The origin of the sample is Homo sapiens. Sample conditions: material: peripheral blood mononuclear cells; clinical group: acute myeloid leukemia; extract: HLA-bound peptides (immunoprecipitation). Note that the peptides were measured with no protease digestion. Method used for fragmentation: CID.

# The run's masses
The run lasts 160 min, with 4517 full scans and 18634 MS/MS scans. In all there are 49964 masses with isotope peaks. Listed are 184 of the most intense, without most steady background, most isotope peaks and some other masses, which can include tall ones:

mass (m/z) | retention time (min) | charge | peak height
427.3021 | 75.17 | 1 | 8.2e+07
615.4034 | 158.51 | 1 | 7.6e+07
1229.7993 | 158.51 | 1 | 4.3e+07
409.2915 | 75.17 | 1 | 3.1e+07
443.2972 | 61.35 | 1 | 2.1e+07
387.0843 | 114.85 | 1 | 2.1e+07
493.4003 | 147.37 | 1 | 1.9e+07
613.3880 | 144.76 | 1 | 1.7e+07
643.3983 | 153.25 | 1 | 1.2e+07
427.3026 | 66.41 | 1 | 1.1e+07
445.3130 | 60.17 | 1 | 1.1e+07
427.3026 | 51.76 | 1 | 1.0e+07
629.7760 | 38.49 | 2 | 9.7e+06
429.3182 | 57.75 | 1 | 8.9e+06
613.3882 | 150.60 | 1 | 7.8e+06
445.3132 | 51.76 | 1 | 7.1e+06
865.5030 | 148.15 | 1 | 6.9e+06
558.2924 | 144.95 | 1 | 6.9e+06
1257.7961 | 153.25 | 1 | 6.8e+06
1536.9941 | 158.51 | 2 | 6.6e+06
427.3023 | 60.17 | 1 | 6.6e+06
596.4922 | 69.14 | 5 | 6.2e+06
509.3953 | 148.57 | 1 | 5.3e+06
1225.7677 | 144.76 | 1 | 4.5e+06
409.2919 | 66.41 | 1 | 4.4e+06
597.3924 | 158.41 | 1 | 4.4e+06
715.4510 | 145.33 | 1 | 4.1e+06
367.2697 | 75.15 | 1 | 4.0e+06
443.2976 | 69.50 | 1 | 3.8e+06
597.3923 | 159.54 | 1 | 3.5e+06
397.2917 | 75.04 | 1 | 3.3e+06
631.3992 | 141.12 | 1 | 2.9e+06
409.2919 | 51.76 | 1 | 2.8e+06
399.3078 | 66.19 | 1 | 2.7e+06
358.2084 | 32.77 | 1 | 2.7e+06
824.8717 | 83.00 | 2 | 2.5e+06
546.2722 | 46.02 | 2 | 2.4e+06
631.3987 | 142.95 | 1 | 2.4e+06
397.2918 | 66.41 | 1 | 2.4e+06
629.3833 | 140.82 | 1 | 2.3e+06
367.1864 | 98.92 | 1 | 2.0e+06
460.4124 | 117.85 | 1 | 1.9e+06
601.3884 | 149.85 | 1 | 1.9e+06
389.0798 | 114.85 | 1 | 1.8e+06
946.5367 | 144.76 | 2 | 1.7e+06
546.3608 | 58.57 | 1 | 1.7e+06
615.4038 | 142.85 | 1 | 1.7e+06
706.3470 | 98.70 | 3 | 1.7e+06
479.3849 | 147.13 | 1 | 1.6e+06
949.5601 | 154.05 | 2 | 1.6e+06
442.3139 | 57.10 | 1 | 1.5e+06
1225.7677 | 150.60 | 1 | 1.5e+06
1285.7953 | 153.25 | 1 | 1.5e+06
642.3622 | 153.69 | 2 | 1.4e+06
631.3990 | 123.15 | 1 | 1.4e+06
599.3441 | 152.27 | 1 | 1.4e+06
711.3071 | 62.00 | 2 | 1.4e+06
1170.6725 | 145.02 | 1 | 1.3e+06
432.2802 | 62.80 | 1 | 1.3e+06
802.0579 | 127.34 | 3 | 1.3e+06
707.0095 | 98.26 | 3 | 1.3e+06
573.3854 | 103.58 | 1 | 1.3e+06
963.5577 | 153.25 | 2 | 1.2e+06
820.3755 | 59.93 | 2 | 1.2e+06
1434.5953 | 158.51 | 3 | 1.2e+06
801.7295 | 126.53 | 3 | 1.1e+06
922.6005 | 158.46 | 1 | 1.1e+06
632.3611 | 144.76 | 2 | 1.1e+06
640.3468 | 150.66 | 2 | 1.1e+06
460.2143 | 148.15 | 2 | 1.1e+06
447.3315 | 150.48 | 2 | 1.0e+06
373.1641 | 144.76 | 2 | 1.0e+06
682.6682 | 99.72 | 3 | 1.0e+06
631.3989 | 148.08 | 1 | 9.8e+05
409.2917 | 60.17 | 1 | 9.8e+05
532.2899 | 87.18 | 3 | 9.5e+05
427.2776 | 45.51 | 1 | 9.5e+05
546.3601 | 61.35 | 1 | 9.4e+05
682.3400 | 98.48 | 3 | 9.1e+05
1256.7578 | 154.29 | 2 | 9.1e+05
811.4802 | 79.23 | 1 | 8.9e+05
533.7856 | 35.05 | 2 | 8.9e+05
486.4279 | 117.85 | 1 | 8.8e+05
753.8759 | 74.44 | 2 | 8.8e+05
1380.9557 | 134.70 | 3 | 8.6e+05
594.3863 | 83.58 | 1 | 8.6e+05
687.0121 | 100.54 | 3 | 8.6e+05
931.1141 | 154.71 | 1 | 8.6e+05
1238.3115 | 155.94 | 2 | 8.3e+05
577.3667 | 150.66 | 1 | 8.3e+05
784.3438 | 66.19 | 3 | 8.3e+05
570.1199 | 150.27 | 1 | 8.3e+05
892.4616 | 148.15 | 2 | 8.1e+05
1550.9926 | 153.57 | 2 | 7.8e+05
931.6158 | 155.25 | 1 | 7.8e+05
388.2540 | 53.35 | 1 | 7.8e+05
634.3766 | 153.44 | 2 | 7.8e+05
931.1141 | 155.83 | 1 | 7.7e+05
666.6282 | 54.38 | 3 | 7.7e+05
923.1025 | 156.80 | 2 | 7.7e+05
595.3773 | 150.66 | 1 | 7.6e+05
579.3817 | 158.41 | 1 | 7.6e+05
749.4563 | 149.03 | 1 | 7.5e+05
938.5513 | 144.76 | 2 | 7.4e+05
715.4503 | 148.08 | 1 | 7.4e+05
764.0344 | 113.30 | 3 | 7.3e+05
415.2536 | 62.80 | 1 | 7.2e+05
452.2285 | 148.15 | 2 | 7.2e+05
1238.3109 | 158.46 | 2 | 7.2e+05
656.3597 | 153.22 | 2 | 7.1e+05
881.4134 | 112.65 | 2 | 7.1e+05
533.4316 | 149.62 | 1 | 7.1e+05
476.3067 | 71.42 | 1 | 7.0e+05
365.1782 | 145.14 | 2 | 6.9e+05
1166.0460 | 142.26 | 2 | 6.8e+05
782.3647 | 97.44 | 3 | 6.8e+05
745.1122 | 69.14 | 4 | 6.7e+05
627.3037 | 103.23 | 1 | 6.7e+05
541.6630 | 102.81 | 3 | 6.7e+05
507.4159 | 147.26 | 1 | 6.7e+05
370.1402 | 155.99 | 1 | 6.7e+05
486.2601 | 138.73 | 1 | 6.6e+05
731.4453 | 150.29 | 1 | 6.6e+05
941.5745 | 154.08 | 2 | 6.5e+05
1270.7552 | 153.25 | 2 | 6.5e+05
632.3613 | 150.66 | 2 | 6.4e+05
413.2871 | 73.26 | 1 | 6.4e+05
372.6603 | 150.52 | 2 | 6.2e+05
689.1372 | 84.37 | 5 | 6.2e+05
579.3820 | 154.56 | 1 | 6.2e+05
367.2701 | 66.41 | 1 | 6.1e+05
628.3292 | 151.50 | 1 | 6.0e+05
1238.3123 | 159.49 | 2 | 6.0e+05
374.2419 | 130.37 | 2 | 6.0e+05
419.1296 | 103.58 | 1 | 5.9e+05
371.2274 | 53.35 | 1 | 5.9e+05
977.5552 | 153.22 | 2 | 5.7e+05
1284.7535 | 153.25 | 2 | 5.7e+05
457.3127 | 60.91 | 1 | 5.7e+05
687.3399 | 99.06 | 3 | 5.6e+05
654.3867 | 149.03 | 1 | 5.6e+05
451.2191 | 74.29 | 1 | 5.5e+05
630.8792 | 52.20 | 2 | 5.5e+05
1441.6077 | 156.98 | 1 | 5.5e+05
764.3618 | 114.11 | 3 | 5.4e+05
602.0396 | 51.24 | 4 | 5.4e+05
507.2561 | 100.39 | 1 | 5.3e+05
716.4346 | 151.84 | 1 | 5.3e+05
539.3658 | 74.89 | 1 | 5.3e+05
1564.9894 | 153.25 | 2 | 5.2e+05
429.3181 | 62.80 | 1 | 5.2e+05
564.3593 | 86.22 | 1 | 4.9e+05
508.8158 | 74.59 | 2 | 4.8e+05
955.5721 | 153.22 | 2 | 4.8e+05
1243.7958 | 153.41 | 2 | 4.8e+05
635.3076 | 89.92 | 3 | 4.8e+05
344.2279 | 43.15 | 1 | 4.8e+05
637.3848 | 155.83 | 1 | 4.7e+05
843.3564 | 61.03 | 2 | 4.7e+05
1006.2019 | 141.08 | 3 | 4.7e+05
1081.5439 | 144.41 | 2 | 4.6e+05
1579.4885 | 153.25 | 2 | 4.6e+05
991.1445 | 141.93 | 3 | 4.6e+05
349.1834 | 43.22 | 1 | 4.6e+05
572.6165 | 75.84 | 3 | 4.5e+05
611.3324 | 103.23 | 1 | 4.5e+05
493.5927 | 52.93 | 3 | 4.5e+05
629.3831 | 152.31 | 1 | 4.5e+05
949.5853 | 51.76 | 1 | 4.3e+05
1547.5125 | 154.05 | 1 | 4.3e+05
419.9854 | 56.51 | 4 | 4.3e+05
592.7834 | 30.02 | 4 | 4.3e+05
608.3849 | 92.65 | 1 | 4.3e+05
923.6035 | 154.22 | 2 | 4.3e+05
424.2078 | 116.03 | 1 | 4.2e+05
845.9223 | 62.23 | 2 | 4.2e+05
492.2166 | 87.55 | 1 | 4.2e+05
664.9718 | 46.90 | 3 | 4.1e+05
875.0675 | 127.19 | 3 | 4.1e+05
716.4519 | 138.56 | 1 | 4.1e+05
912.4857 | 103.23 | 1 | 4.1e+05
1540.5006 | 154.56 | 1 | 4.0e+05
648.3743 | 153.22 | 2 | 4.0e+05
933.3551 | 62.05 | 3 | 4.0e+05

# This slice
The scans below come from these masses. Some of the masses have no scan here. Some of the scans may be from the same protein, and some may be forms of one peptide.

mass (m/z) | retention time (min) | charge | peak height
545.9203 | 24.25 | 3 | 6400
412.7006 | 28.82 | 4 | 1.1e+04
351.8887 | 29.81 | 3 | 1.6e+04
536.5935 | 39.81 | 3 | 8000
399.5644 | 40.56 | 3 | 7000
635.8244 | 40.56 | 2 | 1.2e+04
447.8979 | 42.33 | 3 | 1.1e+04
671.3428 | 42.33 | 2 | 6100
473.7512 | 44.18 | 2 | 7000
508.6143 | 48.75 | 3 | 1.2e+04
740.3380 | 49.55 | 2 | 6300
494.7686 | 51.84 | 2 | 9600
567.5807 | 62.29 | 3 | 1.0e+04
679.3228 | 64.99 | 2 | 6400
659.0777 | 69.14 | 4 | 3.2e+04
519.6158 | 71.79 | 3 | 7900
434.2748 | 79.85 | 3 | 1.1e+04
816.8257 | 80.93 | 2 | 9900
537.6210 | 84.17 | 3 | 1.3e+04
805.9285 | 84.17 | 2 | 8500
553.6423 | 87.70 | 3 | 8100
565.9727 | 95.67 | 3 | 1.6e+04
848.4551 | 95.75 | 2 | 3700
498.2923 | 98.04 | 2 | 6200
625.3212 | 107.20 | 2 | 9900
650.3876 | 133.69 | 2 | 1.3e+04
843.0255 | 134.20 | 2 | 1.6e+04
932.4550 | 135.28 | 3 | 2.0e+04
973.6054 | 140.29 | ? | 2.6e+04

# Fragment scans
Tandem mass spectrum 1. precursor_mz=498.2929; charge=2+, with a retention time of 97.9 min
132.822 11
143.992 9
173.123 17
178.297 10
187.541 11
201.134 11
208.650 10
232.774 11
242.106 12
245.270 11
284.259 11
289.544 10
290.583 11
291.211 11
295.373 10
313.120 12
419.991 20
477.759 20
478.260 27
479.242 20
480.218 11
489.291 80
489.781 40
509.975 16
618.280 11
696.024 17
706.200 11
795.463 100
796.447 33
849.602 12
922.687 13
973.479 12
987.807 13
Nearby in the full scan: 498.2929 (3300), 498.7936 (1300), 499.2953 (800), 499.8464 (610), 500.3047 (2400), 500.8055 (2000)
Peptide: no peptide assigned

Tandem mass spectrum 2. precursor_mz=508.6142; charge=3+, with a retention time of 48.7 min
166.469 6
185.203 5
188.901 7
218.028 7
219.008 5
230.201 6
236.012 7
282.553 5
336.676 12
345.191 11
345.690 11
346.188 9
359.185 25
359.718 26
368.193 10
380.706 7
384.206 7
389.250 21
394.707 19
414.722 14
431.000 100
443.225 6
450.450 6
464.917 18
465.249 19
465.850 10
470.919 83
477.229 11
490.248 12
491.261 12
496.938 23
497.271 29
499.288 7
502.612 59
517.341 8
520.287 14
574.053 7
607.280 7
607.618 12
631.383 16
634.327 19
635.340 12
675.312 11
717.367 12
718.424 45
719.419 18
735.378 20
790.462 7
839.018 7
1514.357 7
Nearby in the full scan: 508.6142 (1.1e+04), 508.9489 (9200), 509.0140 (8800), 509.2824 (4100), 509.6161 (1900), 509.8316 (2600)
Peptide: RLSYNTASNKTRL, 99%
Protein: Large ribosomal subunit protein eL34 (RPL34, P49207)
Peak assignments: 502.61 = precursor-18^3; 718.42 = y6; 359.72 = y6^2; 359.19 = b6-18^2; 389.25 = y3; 735.38 = b6; 634.33 = b5; 394.71 = b7-18^2; 631.38 = y5; 520.29 = b4; 717.37 = b6-18; 368.19 = b6^2; 517.34 = y4

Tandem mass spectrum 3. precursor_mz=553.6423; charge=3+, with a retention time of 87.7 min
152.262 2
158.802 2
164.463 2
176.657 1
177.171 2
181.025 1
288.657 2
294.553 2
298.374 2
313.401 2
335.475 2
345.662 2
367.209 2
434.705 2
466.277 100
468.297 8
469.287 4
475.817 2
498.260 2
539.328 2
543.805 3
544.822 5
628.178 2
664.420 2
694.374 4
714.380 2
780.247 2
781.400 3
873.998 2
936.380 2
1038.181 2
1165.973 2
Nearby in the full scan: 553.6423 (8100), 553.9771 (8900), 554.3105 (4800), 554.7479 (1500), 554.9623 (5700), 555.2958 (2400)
Peptide: FDYRGRLSPVPVPR, 90%
Protein: RNA-binding protein Raly (RALY, Q9UKM9)
Peak assignments: 466.28 = y12^3; 468.30 = y4; 694.37 = b12^2; 664.42 = y6; 498.26 = b8^2; 539.33 = y10^2

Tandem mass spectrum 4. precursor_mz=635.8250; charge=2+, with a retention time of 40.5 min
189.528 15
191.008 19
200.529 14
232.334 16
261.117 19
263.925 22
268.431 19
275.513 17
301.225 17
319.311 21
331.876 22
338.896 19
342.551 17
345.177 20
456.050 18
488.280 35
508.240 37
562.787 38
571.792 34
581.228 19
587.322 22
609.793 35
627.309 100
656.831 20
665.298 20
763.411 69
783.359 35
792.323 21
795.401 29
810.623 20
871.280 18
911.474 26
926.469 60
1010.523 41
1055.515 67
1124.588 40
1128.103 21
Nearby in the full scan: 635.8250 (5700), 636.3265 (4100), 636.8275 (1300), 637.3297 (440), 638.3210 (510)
Peptide: SKEYFQKVNQ, 99%
Protein: Thioredoxin-dependent peroxide reductase, mitochondrial (PRDX3, P30048)
Peak assignments: 627.31 = precursor-17^2; 763.41 = y6; 1055.52 = y8; 926.47 = y7; 1010.52 = b8; 1124.59 = b9; 562.79 = b9^2; 508.24 = b4; 488.28 = y4; 783.36 = b6; 911.47 = b7; 345.18 = b3; 261.12 = y2

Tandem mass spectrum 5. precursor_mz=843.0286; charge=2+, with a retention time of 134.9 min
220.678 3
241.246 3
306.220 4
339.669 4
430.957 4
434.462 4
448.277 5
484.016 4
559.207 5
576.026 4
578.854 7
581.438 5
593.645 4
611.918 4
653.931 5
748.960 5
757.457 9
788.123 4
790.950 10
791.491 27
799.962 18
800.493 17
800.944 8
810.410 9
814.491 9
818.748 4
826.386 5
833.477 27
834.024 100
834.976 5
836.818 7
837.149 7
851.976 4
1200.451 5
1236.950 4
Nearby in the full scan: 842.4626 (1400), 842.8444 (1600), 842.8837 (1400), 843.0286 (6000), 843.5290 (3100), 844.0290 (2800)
Peptide: no peptide assigned

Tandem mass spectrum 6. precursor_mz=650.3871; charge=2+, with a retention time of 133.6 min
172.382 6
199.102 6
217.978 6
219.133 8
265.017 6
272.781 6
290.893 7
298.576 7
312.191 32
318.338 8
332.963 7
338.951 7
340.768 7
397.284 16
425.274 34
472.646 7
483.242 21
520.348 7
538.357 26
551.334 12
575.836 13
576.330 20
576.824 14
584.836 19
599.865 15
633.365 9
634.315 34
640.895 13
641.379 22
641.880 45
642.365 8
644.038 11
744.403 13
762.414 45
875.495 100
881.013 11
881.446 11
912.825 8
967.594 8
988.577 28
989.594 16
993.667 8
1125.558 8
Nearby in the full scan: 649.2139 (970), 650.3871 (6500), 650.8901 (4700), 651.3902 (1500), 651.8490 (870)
Peptide: TPLILKPFGNSI, 99%
Protein: Delta(14)-sterol reductase LBR (LBR, Q14739)
Peak assignments: 875.50 = y8; 762.41 = y7; 634.32 = y6; 425.27 = b4; 312.19 = b3; 988.58 = y9; 538.36 = b5; 641.38 = precursor-18^2; 576.33 = b11-17^2; 584.84 = b11^2; 599.87 = y11^2; 575.84 = b11-18^2; 744.40 = y7-18; 551.33 = y10^2; 967.59 = b9; 219.13 = y2; 520.35 = b5-18

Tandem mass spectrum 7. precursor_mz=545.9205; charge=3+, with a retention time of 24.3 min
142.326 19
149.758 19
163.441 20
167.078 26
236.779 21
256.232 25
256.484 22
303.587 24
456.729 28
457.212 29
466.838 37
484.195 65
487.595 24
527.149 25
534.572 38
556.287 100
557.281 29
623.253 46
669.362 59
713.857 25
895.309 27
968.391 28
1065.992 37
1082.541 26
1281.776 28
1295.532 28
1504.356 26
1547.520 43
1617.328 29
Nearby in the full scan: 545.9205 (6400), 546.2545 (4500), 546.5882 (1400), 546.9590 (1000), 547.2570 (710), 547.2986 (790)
Peptide: RDGQVINETSQHHD, 90%
Protein: Vimentin (VIM, P08670)
Peak assignments: 556.29 = b5; 484.20 = y8^2; 669.36 = b6; 623.25 = y5; 457.21 = b4; 456.73 = b8^2; 1082.54 = b10-18

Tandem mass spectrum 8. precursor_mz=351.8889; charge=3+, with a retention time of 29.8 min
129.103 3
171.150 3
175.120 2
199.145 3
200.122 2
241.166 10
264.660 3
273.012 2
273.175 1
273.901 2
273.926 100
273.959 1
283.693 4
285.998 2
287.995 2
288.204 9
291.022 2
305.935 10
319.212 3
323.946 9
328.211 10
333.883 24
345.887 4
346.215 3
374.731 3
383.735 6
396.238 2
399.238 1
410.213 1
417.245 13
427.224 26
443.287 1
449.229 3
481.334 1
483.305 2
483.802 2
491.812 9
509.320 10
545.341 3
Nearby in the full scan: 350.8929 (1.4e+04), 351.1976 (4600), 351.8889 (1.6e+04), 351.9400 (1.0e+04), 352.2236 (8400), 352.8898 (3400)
Peptide: APRALKEIR, 99%
Protein: Large ribosomal subunit protein eL31 (RPL31, P62899)
Peak assignments: 417.25 = y3; 509.32 = b5; 328.21 = y8^3; 288.20 = y2; 491.81 = y8^2; 383.74 = b7^2; 345.89 = precursor-18^3; 346.22 = precursor-17^3; 545.34 = y4; 264.66 = y4-17^2; 319.21 = b6^2; 374.73 = b7-18^2; 200.12 = y3-18^2; 396.24 = b4; 175.12 = y1; 273.18 = y4^2; 443.29 = y7^2; 399.24 = y3-18

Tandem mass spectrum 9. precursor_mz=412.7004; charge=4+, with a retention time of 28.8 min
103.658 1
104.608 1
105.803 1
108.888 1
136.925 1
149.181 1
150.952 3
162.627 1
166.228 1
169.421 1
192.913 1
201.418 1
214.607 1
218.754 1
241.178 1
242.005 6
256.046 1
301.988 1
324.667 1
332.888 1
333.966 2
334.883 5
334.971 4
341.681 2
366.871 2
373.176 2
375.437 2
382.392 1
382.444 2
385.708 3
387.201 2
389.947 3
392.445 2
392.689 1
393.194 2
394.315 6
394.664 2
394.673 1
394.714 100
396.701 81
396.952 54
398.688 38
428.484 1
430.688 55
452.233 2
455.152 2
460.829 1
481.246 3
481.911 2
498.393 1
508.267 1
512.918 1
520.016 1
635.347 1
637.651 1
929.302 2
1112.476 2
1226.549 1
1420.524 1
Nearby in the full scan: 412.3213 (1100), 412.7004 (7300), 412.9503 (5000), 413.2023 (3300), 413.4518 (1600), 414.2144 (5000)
Peptide: (ac)-M(ox)QRRDDPAARMSR, 90%
Protein: KH domain-containing, RNA-binding, signal transduction-associated protein 1 (KHDRBS1, Q07666)
Peak assignments: 394.71 = y7^2; 396.70 = precursor-64^4; 430.69 = b6^2; 396.95 = precursor-64^4 isotope; 385.71 = y7-18^2; 393.19 = y3; 452.23 = y8^2; 373.18 = b5^2

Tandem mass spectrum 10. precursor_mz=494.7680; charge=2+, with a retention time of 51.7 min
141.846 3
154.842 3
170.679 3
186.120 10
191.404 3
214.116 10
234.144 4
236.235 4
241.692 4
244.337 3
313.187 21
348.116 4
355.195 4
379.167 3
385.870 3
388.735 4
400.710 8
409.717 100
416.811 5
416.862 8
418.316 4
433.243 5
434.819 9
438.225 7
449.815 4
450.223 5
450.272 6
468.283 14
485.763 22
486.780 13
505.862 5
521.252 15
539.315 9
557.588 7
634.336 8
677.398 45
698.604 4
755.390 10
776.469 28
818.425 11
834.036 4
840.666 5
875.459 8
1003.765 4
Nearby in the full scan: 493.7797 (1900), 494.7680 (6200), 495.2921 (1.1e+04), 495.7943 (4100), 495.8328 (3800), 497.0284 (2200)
Peptide: LGPSLATDKS, 99%
Protein: Thioredoxin-related transmembrane protein 1 (TMX1, Q9H3N1)
Peak assignments: 409.72 = y8^2; 485.76 = precursor-18^2; 521.25 = y5; 468.28 = b5; 818.43 = y8; 755.39 = b8; 539.32 = b6; 634.34 = y6; 400.71 = y8-18^2; 875.46 = y9; 438.23 = y9^2; 450.27 = b5-18; 433.24 = b9-18^2; 450.22 = y4; 234.14 = y2; 355.20 = b4

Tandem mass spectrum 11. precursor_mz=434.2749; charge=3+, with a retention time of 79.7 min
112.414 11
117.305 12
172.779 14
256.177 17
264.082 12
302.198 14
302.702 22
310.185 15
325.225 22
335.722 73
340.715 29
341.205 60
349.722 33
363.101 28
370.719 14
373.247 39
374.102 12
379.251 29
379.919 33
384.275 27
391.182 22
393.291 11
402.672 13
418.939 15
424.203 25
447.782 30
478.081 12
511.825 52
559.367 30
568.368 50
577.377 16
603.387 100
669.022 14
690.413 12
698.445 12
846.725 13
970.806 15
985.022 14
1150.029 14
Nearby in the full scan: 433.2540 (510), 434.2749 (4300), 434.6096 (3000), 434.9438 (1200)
Peptide: RVKTNVPVKLF, 99%
Protein: RNA-binding protein Raly (RALY, Q9UKM9)
Peak assignments: 603.39 = y5; 341.21 = b6-17^2; 511.83 = b9^2; 568.37 = b10^2; 349.72 = b6^2; 447.78 = b8^2; 559.37 = b10-18^2; 340.72 = b6-18^2; 384.28 = b3; 325.23 = int. PVK; 256.18 = b2; 302.20 = y5^2

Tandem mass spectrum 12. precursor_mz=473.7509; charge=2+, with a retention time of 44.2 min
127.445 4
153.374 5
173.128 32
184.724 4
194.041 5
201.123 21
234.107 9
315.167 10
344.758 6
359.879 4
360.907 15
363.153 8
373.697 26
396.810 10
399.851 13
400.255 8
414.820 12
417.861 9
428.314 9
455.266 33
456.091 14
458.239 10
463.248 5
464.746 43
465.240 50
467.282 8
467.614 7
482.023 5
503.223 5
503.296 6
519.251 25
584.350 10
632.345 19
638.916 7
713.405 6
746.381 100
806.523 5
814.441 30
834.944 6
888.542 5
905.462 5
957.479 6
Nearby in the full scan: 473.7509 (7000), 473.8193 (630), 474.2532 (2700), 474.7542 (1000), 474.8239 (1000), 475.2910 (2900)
Peptide: SLNLRETN, 99%
Protein: Vimentin (VIM, P08670)
Peak assignments: 746.38 = y6; 465.24 = precursor-17^2; 464.75 = precursor-18^2; 173.13 = a2; 814.44 = b7; 373.70 = y6^2; 519.25 = y4; 201.12 = b2; 632.35 = y5; 584.35 = b5; 315.17 = b3; 234.11 = y2; 363.15 = y3; 713.41 = b6

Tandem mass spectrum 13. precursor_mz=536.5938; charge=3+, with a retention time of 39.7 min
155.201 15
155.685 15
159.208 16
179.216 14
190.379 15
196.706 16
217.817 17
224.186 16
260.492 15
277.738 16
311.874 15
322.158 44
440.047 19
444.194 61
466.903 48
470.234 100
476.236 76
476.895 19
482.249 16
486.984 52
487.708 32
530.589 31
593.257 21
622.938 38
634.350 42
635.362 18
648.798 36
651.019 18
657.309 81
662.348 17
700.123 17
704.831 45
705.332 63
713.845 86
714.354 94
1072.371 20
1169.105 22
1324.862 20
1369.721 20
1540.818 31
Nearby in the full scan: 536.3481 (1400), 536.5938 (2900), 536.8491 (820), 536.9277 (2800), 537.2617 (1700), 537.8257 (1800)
Peptide: KRNEDEDSPNKLY, 99%
Protein: Large ribosomal subunit protein eL31 (RPL31, P62899)
Peak assignments: 713.85 = b12^2; 657.31 = b11^2; 705.33 = b12-17^2; 444.19 = b7^2; 704.83 = b12-18^2; 322.16 = b5^2; 634.35 = y5; 648.80 = b11-17^2; 487.71 = b8^2; 530.59 = precursor-18^3; 593.26 = b10^2

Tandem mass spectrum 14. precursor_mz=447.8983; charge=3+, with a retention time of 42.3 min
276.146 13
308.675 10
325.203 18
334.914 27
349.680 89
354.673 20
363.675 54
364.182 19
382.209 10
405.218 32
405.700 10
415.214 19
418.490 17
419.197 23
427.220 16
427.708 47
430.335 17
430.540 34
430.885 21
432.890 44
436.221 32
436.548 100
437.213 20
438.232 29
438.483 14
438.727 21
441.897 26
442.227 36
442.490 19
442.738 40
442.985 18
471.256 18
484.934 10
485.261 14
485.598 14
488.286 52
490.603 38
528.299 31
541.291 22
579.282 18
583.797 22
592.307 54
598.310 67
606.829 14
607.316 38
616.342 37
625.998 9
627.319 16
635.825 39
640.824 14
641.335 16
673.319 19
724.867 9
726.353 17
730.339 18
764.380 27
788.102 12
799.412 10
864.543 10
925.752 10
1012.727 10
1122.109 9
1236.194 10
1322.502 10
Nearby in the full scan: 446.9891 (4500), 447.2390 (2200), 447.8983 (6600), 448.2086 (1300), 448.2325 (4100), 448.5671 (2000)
Compared with scan 4, the neutral mass is about 71.04 Da heavier. The peaks in common include that scan's y4. Shifted by that mass, divided by the ion's charge: that scan's b4 to 579.28 (b5 here), b9^2 to 598.31 (b10^2 here).
Peptide: ASKEYFQKVNQ, 99%
Protein: Thioredoxin-dependent peroxide reductase, mitochondrial (PRDX3, P30048)
Peak assignments: 598.31 = b10^2; 363.68 = b6^2; 592.31 = y9^2; 488.29 = y4; 427.71 = b7^2; 635.83 = y10^2; 616.34 = y5; 442.23 = precursor-17^3; 441.90 = precursor-18^3; 419.20 = b7-17^2; 583.80 = y9-17^2; 541.29 = b9^2; 354.67 = b6-18^2; 471.26 = y4-17; 579.28 = b5; 726.35 = b6; 627.32 = y10-17^2; 308.68 = y5^2; 382.21 = y6^2

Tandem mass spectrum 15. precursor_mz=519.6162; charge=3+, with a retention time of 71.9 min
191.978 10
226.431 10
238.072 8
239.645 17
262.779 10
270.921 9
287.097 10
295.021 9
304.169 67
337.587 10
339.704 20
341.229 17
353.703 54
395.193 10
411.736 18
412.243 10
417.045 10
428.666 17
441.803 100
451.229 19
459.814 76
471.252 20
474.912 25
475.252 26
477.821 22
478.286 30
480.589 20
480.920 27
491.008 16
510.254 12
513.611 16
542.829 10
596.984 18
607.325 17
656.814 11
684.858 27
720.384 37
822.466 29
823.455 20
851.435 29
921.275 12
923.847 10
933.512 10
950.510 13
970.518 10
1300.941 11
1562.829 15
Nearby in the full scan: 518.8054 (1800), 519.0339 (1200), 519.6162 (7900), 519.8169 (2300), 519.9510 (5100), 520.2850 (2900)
Peptide: RLAHEVGWKYQAV, 99%
Protein: Large ribosomal subunit protein uL13 (RPL13A, P40429)
Peak assignments: 304.17 = b5^2; 353.70 = b6^2; 720.38 = b12^2; 478.29 = b4; 851.44 = y7; 684.86 = b11^2; 475.25 = b8^2; 451.23 = int. LAHE; 239.65 = b4^2; 607.33 = b5; 341.23 = b3; 513.61 = precursor-18^3; 950.51 = y8

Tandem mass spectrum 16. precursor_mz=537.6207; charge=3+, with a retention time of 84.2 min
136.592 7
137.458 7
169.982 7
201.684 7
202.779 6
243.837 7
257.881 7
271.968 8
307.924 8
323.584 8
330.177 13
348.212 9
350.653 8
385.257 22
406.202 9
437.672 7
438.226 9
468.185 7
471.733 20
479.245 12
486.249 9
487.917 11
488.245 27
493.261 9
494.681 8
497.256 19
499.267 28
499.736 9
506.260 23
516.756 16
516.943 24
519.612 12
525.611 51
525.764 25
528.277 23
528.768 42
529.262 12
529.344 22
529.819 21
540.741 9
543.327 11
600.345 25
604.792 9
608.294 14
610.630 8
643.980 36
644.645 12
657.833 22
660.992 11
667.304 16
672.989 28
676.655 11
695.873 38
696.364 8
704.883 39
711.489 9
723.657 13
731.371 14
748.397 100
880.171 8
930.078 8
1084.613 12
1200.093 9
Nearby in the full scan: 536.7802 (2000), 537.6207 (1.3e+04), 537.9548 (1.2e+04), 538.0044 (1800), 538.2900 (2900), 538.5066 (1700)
Peptide: TTSTRTYSLGSALRP, 99%
Protein: Vimentin (VIM, P08670)
Peak assignments: 748.40 = b14^2; 704.88 = y13^2; 695.87 = y13-18^2; 525.76 = b10-18^2; 600.35 = y6; 506.26 = b9^2; 385.26 = y3; 497.26 = b9-18^2; 543.33 = y5; 406.20 = b7^2; 348.21 = y7-18^2; 696.36 = y13-17^2; 136.59 = y2^2

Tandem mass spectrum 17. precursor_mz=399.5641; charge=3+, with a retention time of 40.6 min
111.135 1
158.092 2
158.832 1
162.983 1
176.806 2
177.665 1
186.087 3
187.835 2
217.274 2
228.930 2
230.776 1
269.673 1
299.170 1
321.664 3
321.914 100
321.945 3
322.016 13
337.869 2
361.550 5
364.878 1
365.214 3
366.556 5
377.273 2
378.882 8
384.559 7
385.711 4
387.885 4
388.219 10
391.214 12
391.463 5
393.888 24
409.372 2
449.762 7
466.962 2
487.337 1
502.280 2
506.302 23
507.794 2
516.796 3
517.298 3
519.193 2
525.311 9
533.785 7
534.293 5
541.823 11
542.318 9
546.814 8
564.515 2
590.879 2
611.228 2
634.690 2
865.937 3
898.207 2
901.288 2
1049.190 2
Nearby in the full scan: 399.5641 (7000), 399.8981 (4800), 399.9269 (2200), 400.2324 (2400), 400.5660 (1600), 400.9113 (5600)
Peptide: NAIKKYQKGF, 99%
Protein: Probable rRNA-processing protein EBP2 (EBNA1BP2, Q99848)
Peak assignments: 393.89 = precursor-17^3; 506.30 = y8^2; 541.82 = y9^2; 449.76 = y7^2; 361.55 = y9^3; 385.71 = y6^2; 186.09 = b2; 321.66 = y5^2; 158.09 = a2; 337.87 = y8^3; 269.67 = b5-17^2; 299.17 = b3

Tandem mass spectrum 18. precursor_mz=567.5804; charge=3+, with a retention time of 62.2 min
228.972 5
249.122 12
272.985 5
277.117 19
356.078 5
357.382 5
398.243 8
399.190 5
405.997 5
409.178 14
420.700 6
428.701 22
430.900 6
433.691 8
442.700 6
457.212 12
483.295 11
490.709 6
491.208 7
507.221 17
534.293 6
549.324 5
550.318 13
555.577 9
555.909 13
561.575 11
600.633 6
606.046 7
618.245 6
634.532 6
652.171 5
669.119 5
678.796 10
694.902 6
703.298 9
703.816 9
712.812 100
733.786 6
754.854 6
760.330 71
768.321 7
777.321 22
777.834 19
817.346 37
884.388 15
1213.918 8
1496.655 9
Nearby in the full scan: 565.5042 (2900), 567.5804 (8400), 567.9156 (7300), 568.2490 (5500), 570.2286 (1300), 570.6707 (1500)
Peptide: FESRSGGYGGSRDYY, 99%
Protein: Cold-inducible RNA-binding protein (CIRBP, Q14011)
Peak assignments: 712.81 = y13^2; 760.33 = y6; 817.35 = y7; 777.32 = y14^2; 277.12 = b2; 884.39 = b8; 409.18 = y7^2; 249.12 = a2; 561.58 = precursor-18^3; 678.80 = b13^2; 703.30 = y5; 703.82 = y13-18^2; 433.69 = b8-18^2; 491.21 = b10-17^2; 768.32 = y14-18^2; 490.71 = y8^2; 442.70 = b8^2

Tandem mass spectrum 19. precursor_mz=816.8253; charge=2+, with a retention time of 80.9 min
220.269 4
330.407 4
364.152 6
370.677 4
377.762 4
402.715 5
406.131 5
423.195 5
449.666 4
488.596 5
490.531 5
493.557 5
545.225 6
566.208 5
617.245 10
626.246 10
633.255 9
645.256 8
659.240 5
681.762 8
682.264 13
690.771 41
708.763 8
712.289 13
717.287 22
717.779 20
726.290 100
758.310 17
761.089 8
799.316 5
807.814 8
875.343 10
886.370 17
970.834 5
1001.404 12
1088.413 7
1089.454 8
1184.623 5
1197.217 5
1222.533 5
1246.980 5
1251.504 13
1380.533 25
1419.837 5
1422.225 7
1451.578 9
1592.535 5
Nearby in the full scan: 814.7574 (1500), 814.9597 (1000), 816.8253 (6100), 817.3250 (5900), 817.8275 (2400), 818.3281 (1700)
Peptide: DYGHGEVQDSYEAY, 99%
Protein: KH domain-containing, RNA-binding, signal transduction-associated protein 1 (KHDRBS1, Q07666)
Peak assignments: 726.29 = b13^2; 690.77 = b12^2; 1380.53 = b12; 717.29 = b13-18^2; 717.78 = b13-17^2; 886.37 = b8; 758.31 = b7; 1251.50 = b11; 682.26 = b12-17^2; 1001.40 = b9; 875.34 = y7; 626.25 = b11^2; 617.25 = b11-18^2; 1451.58 = b13; 681.76 = b12-18^2; 807.81 = precursor-18^2; 1088.41 = b10; 364.15 = y3-18; 545.23 = y4; 659.24 = b6

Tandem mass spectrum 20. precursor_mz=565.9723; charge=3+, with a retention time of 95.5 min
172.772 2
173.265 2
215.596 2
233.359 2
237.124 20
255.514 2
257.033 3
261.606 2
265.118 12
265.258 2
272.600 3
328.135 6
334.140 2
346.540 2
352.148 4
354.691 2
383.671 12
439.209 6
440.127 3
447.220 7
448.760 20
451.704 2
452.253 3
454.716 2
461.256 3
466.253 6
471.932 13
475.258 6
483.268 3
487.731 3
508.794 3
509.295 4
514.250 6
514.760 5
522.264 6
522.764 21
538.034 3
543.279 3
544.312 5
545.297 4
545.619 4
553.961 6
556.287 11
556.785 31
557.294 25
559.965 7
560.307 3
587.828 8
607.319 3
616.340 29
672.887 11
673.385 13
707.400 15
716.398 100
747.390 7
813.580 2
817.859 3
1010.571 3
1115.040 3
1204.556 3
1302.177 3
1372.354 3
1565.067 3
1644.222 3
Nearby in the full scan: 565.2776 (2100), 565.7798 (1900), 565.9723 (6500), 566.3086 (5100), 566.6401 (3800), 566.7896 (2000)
Peptide: TYSLGSALRPSTSRSL, 99%
Protein: Vimentin (VIM, P08670)
Peak assignments: 716.40 = y14^2; 616.34 = y12^2; 237.12 = a2; 707.40 = y14-18^2; 673.39 = y13^2 isotope; 265.12 = b2; 672.89 = y13^2; 587.83 = y11^2; 447.22 = b4-18; 559.97 = precursor-18^3; 747.39 = y7; 475.26 = b9^2; 466.25 = b9-18^2; 544.31 = y10^2; 545.30 = y5-18; 352.15 = b3; 452.25 = y8^2; 508.79 = y9^2; 334.14 = b3-18

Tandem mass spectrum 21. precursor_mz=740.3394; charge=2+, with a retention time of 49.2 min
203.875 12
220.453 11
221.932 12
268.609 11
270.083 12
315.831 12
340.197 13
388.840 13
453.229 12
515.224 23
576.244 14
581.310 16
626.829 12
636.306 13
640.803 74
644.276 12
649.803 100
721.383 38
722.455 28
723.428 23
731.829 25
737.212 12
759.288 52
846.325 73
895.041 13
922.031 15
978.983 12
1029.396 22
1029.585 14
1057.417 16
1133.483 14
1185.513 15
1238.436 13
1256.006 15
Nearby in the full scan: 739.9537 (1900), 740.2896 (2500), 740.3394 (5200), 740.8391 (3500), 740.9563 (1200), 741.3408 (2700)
Peptide: RNEDEDSPNKLY, 98%
Protein: Large ribosomal subunit protein eL31 (RPL31, P62899)
Peak assignments: 649.80 = b11^2; 640.80 = b11-18^2; 846.33 = b7; 759.29 = b6; 721.38 = y6; 731.83 = precursor-17^2; 515.22 = b4; 1057.42 = b9; 1185.51 = b10; 340.20 = int. PNK

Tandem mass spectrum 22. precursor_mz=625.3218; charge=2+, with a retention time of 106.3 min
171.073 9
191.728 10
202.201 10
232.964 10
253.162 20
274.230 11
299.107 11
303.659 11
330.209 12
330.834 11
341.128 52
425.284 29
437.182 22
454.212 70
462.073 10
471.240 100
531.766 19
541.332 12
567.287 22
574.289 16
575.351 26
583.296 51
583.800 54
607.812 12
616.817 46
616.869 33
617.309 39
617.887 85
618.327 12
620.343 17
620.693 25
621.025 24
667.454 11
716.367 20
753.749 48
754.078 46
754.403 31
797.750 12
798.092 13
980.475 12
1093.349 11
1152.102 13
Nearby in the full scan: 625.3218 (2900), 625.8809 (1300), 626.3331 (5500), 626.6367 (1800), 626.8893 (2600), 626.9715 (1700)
Peptide: none found

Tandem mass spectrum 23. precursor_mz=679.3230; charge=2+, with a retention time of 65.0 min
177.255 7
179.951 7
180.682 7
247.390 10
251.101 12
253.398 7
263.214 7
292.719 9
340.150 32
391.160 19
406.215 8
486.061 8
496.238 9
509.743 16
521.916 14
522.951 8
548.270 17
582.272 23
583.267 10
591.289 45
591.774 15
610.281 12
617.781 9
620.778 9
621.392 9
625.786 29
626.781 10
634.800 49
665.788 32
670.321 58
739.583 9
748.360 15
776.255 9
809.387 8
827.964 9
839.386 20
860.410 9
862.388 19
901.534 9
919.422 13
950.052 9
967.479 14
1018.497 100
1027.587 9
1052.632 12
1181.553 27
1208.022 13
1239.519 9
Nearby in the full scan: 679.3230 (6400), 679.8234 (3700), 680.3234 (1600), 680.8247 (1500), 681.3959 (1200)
Peptide: DFGAKTQNGVYSA, 99%
Protein: Probable ATP-dependent RNA helicase DDX5 (DDX5, P17844)
Peak assignments: 1018.50 = b10; 670.32 = precursor-18^2; 634.80 = b12^2; 340.15 = y3; 625.79 = b12-18^2; 1181.55 = b11; 582.27 = b11-18^2; 839.39 = y8; 391.16 = b4; 548.27 = y11^2; 748.36 = b7; 967.48 = y9; 919.42 = b9; 251.10 = int. YS; 610.28 = y6; 496.24 = y5

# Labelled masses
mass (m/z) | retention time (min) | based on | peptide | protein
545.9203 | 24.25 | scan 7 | RDGQVINETSQHHD | VIM
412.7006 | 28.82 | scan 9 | (ac)-M(ox)QRRDDPAARMSR | KHDRBS1
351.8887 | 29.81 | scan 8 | APRALKEIR | RPL31
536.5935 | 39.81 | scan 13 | KRNEDEDSPNKLY | RPL31
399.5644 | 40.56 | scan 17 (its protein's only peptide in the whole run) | NAIKKYQKGF | EBNA1BP2 (rests on one peptide)
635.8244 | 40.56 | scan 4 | SKEYFQKVNQ | PRDX3
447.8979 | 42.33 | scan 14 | ASKEYFQKVNQ | PRDX3
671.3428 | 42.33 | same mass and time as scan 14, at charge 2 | ASKEYFQKVNQ | PRDX3
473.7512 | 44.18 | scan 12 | SLNLRETN | VIM
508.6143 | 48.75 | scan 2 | RLSYNTASNKTRL | RPL34
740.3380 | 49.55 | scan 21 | RNEDEDSPNKLY | RPL31
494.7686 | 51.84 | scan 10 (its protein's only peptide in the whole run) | LGPSLATDKS | TMX1 (rests on one peptide)
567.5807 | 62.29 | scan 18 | FESRSGGYGGSRDYY | CIRBP
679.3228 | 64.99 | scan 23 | DFGAKTQNGVYSA | DDX5
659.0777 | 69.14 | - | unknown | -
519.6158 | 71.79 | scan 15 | RLAHEVGWKYQAV | RPL13A
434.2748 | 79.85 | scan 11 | RVKTNVPVKLF | RALY
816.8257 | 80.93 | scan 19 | DYGHGEVQDSYEAY | KHDRBS1
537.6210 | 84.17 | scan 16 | TTSTRTYSLGSALRP | VIM
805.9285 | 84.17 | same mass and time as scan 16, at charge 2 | TTSTRTYSLGSALRP | VIM
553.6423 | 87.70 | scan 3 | FDYRGRLSPVPVPR | RALY
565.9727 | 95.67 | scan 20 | TYSLGSALRPSTSRSL | VIM
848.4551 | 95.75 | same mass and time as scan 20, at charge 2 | TYSLGSALRPSTSRSL | VIM
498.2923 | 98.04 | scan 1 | unknown | -
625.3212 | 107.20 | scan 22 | unknown | -
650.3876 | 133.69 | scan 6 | TPLILKPFGNSI | LBR
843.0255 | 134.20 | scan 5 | unknown | -
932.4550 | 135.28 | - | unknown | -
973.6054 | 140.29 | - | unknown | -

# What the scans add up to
- Scans 3 and 11: 2 peptides of RNA-binding protein Raly (RALY, Q9UKM9). These scans cover residues 128-141 and 157-167 of its 306 residues.
- Scans 4 and 14: 2 peptides of Thioredoxin-dependent peroxide reductase, mitochondrial (PRDX3, P30048). These scans cover residues 246-256 of its 256 residues.
- Scans 7, 12, 16 and 20: 4 peptides of Vimentin (VIM, P08670). These scans cover residues 32-52, 420-427 and 450-463 of its 466 residues.
- Scans 8, 13 and 21: 3 peptides of Large ribosomal subunit protein eL31 (RPL31, P62899). These scans cover residues 42-50 and 91-103 of its 125 residues.
- Scans 9 and 19: 2 peptides of KH domain-containing, RNA-binding, signal transduction-associated protein 1 (KHDRBS1, Q07666). These scans cover residues 1-13 and 398-411 of its 443 residues.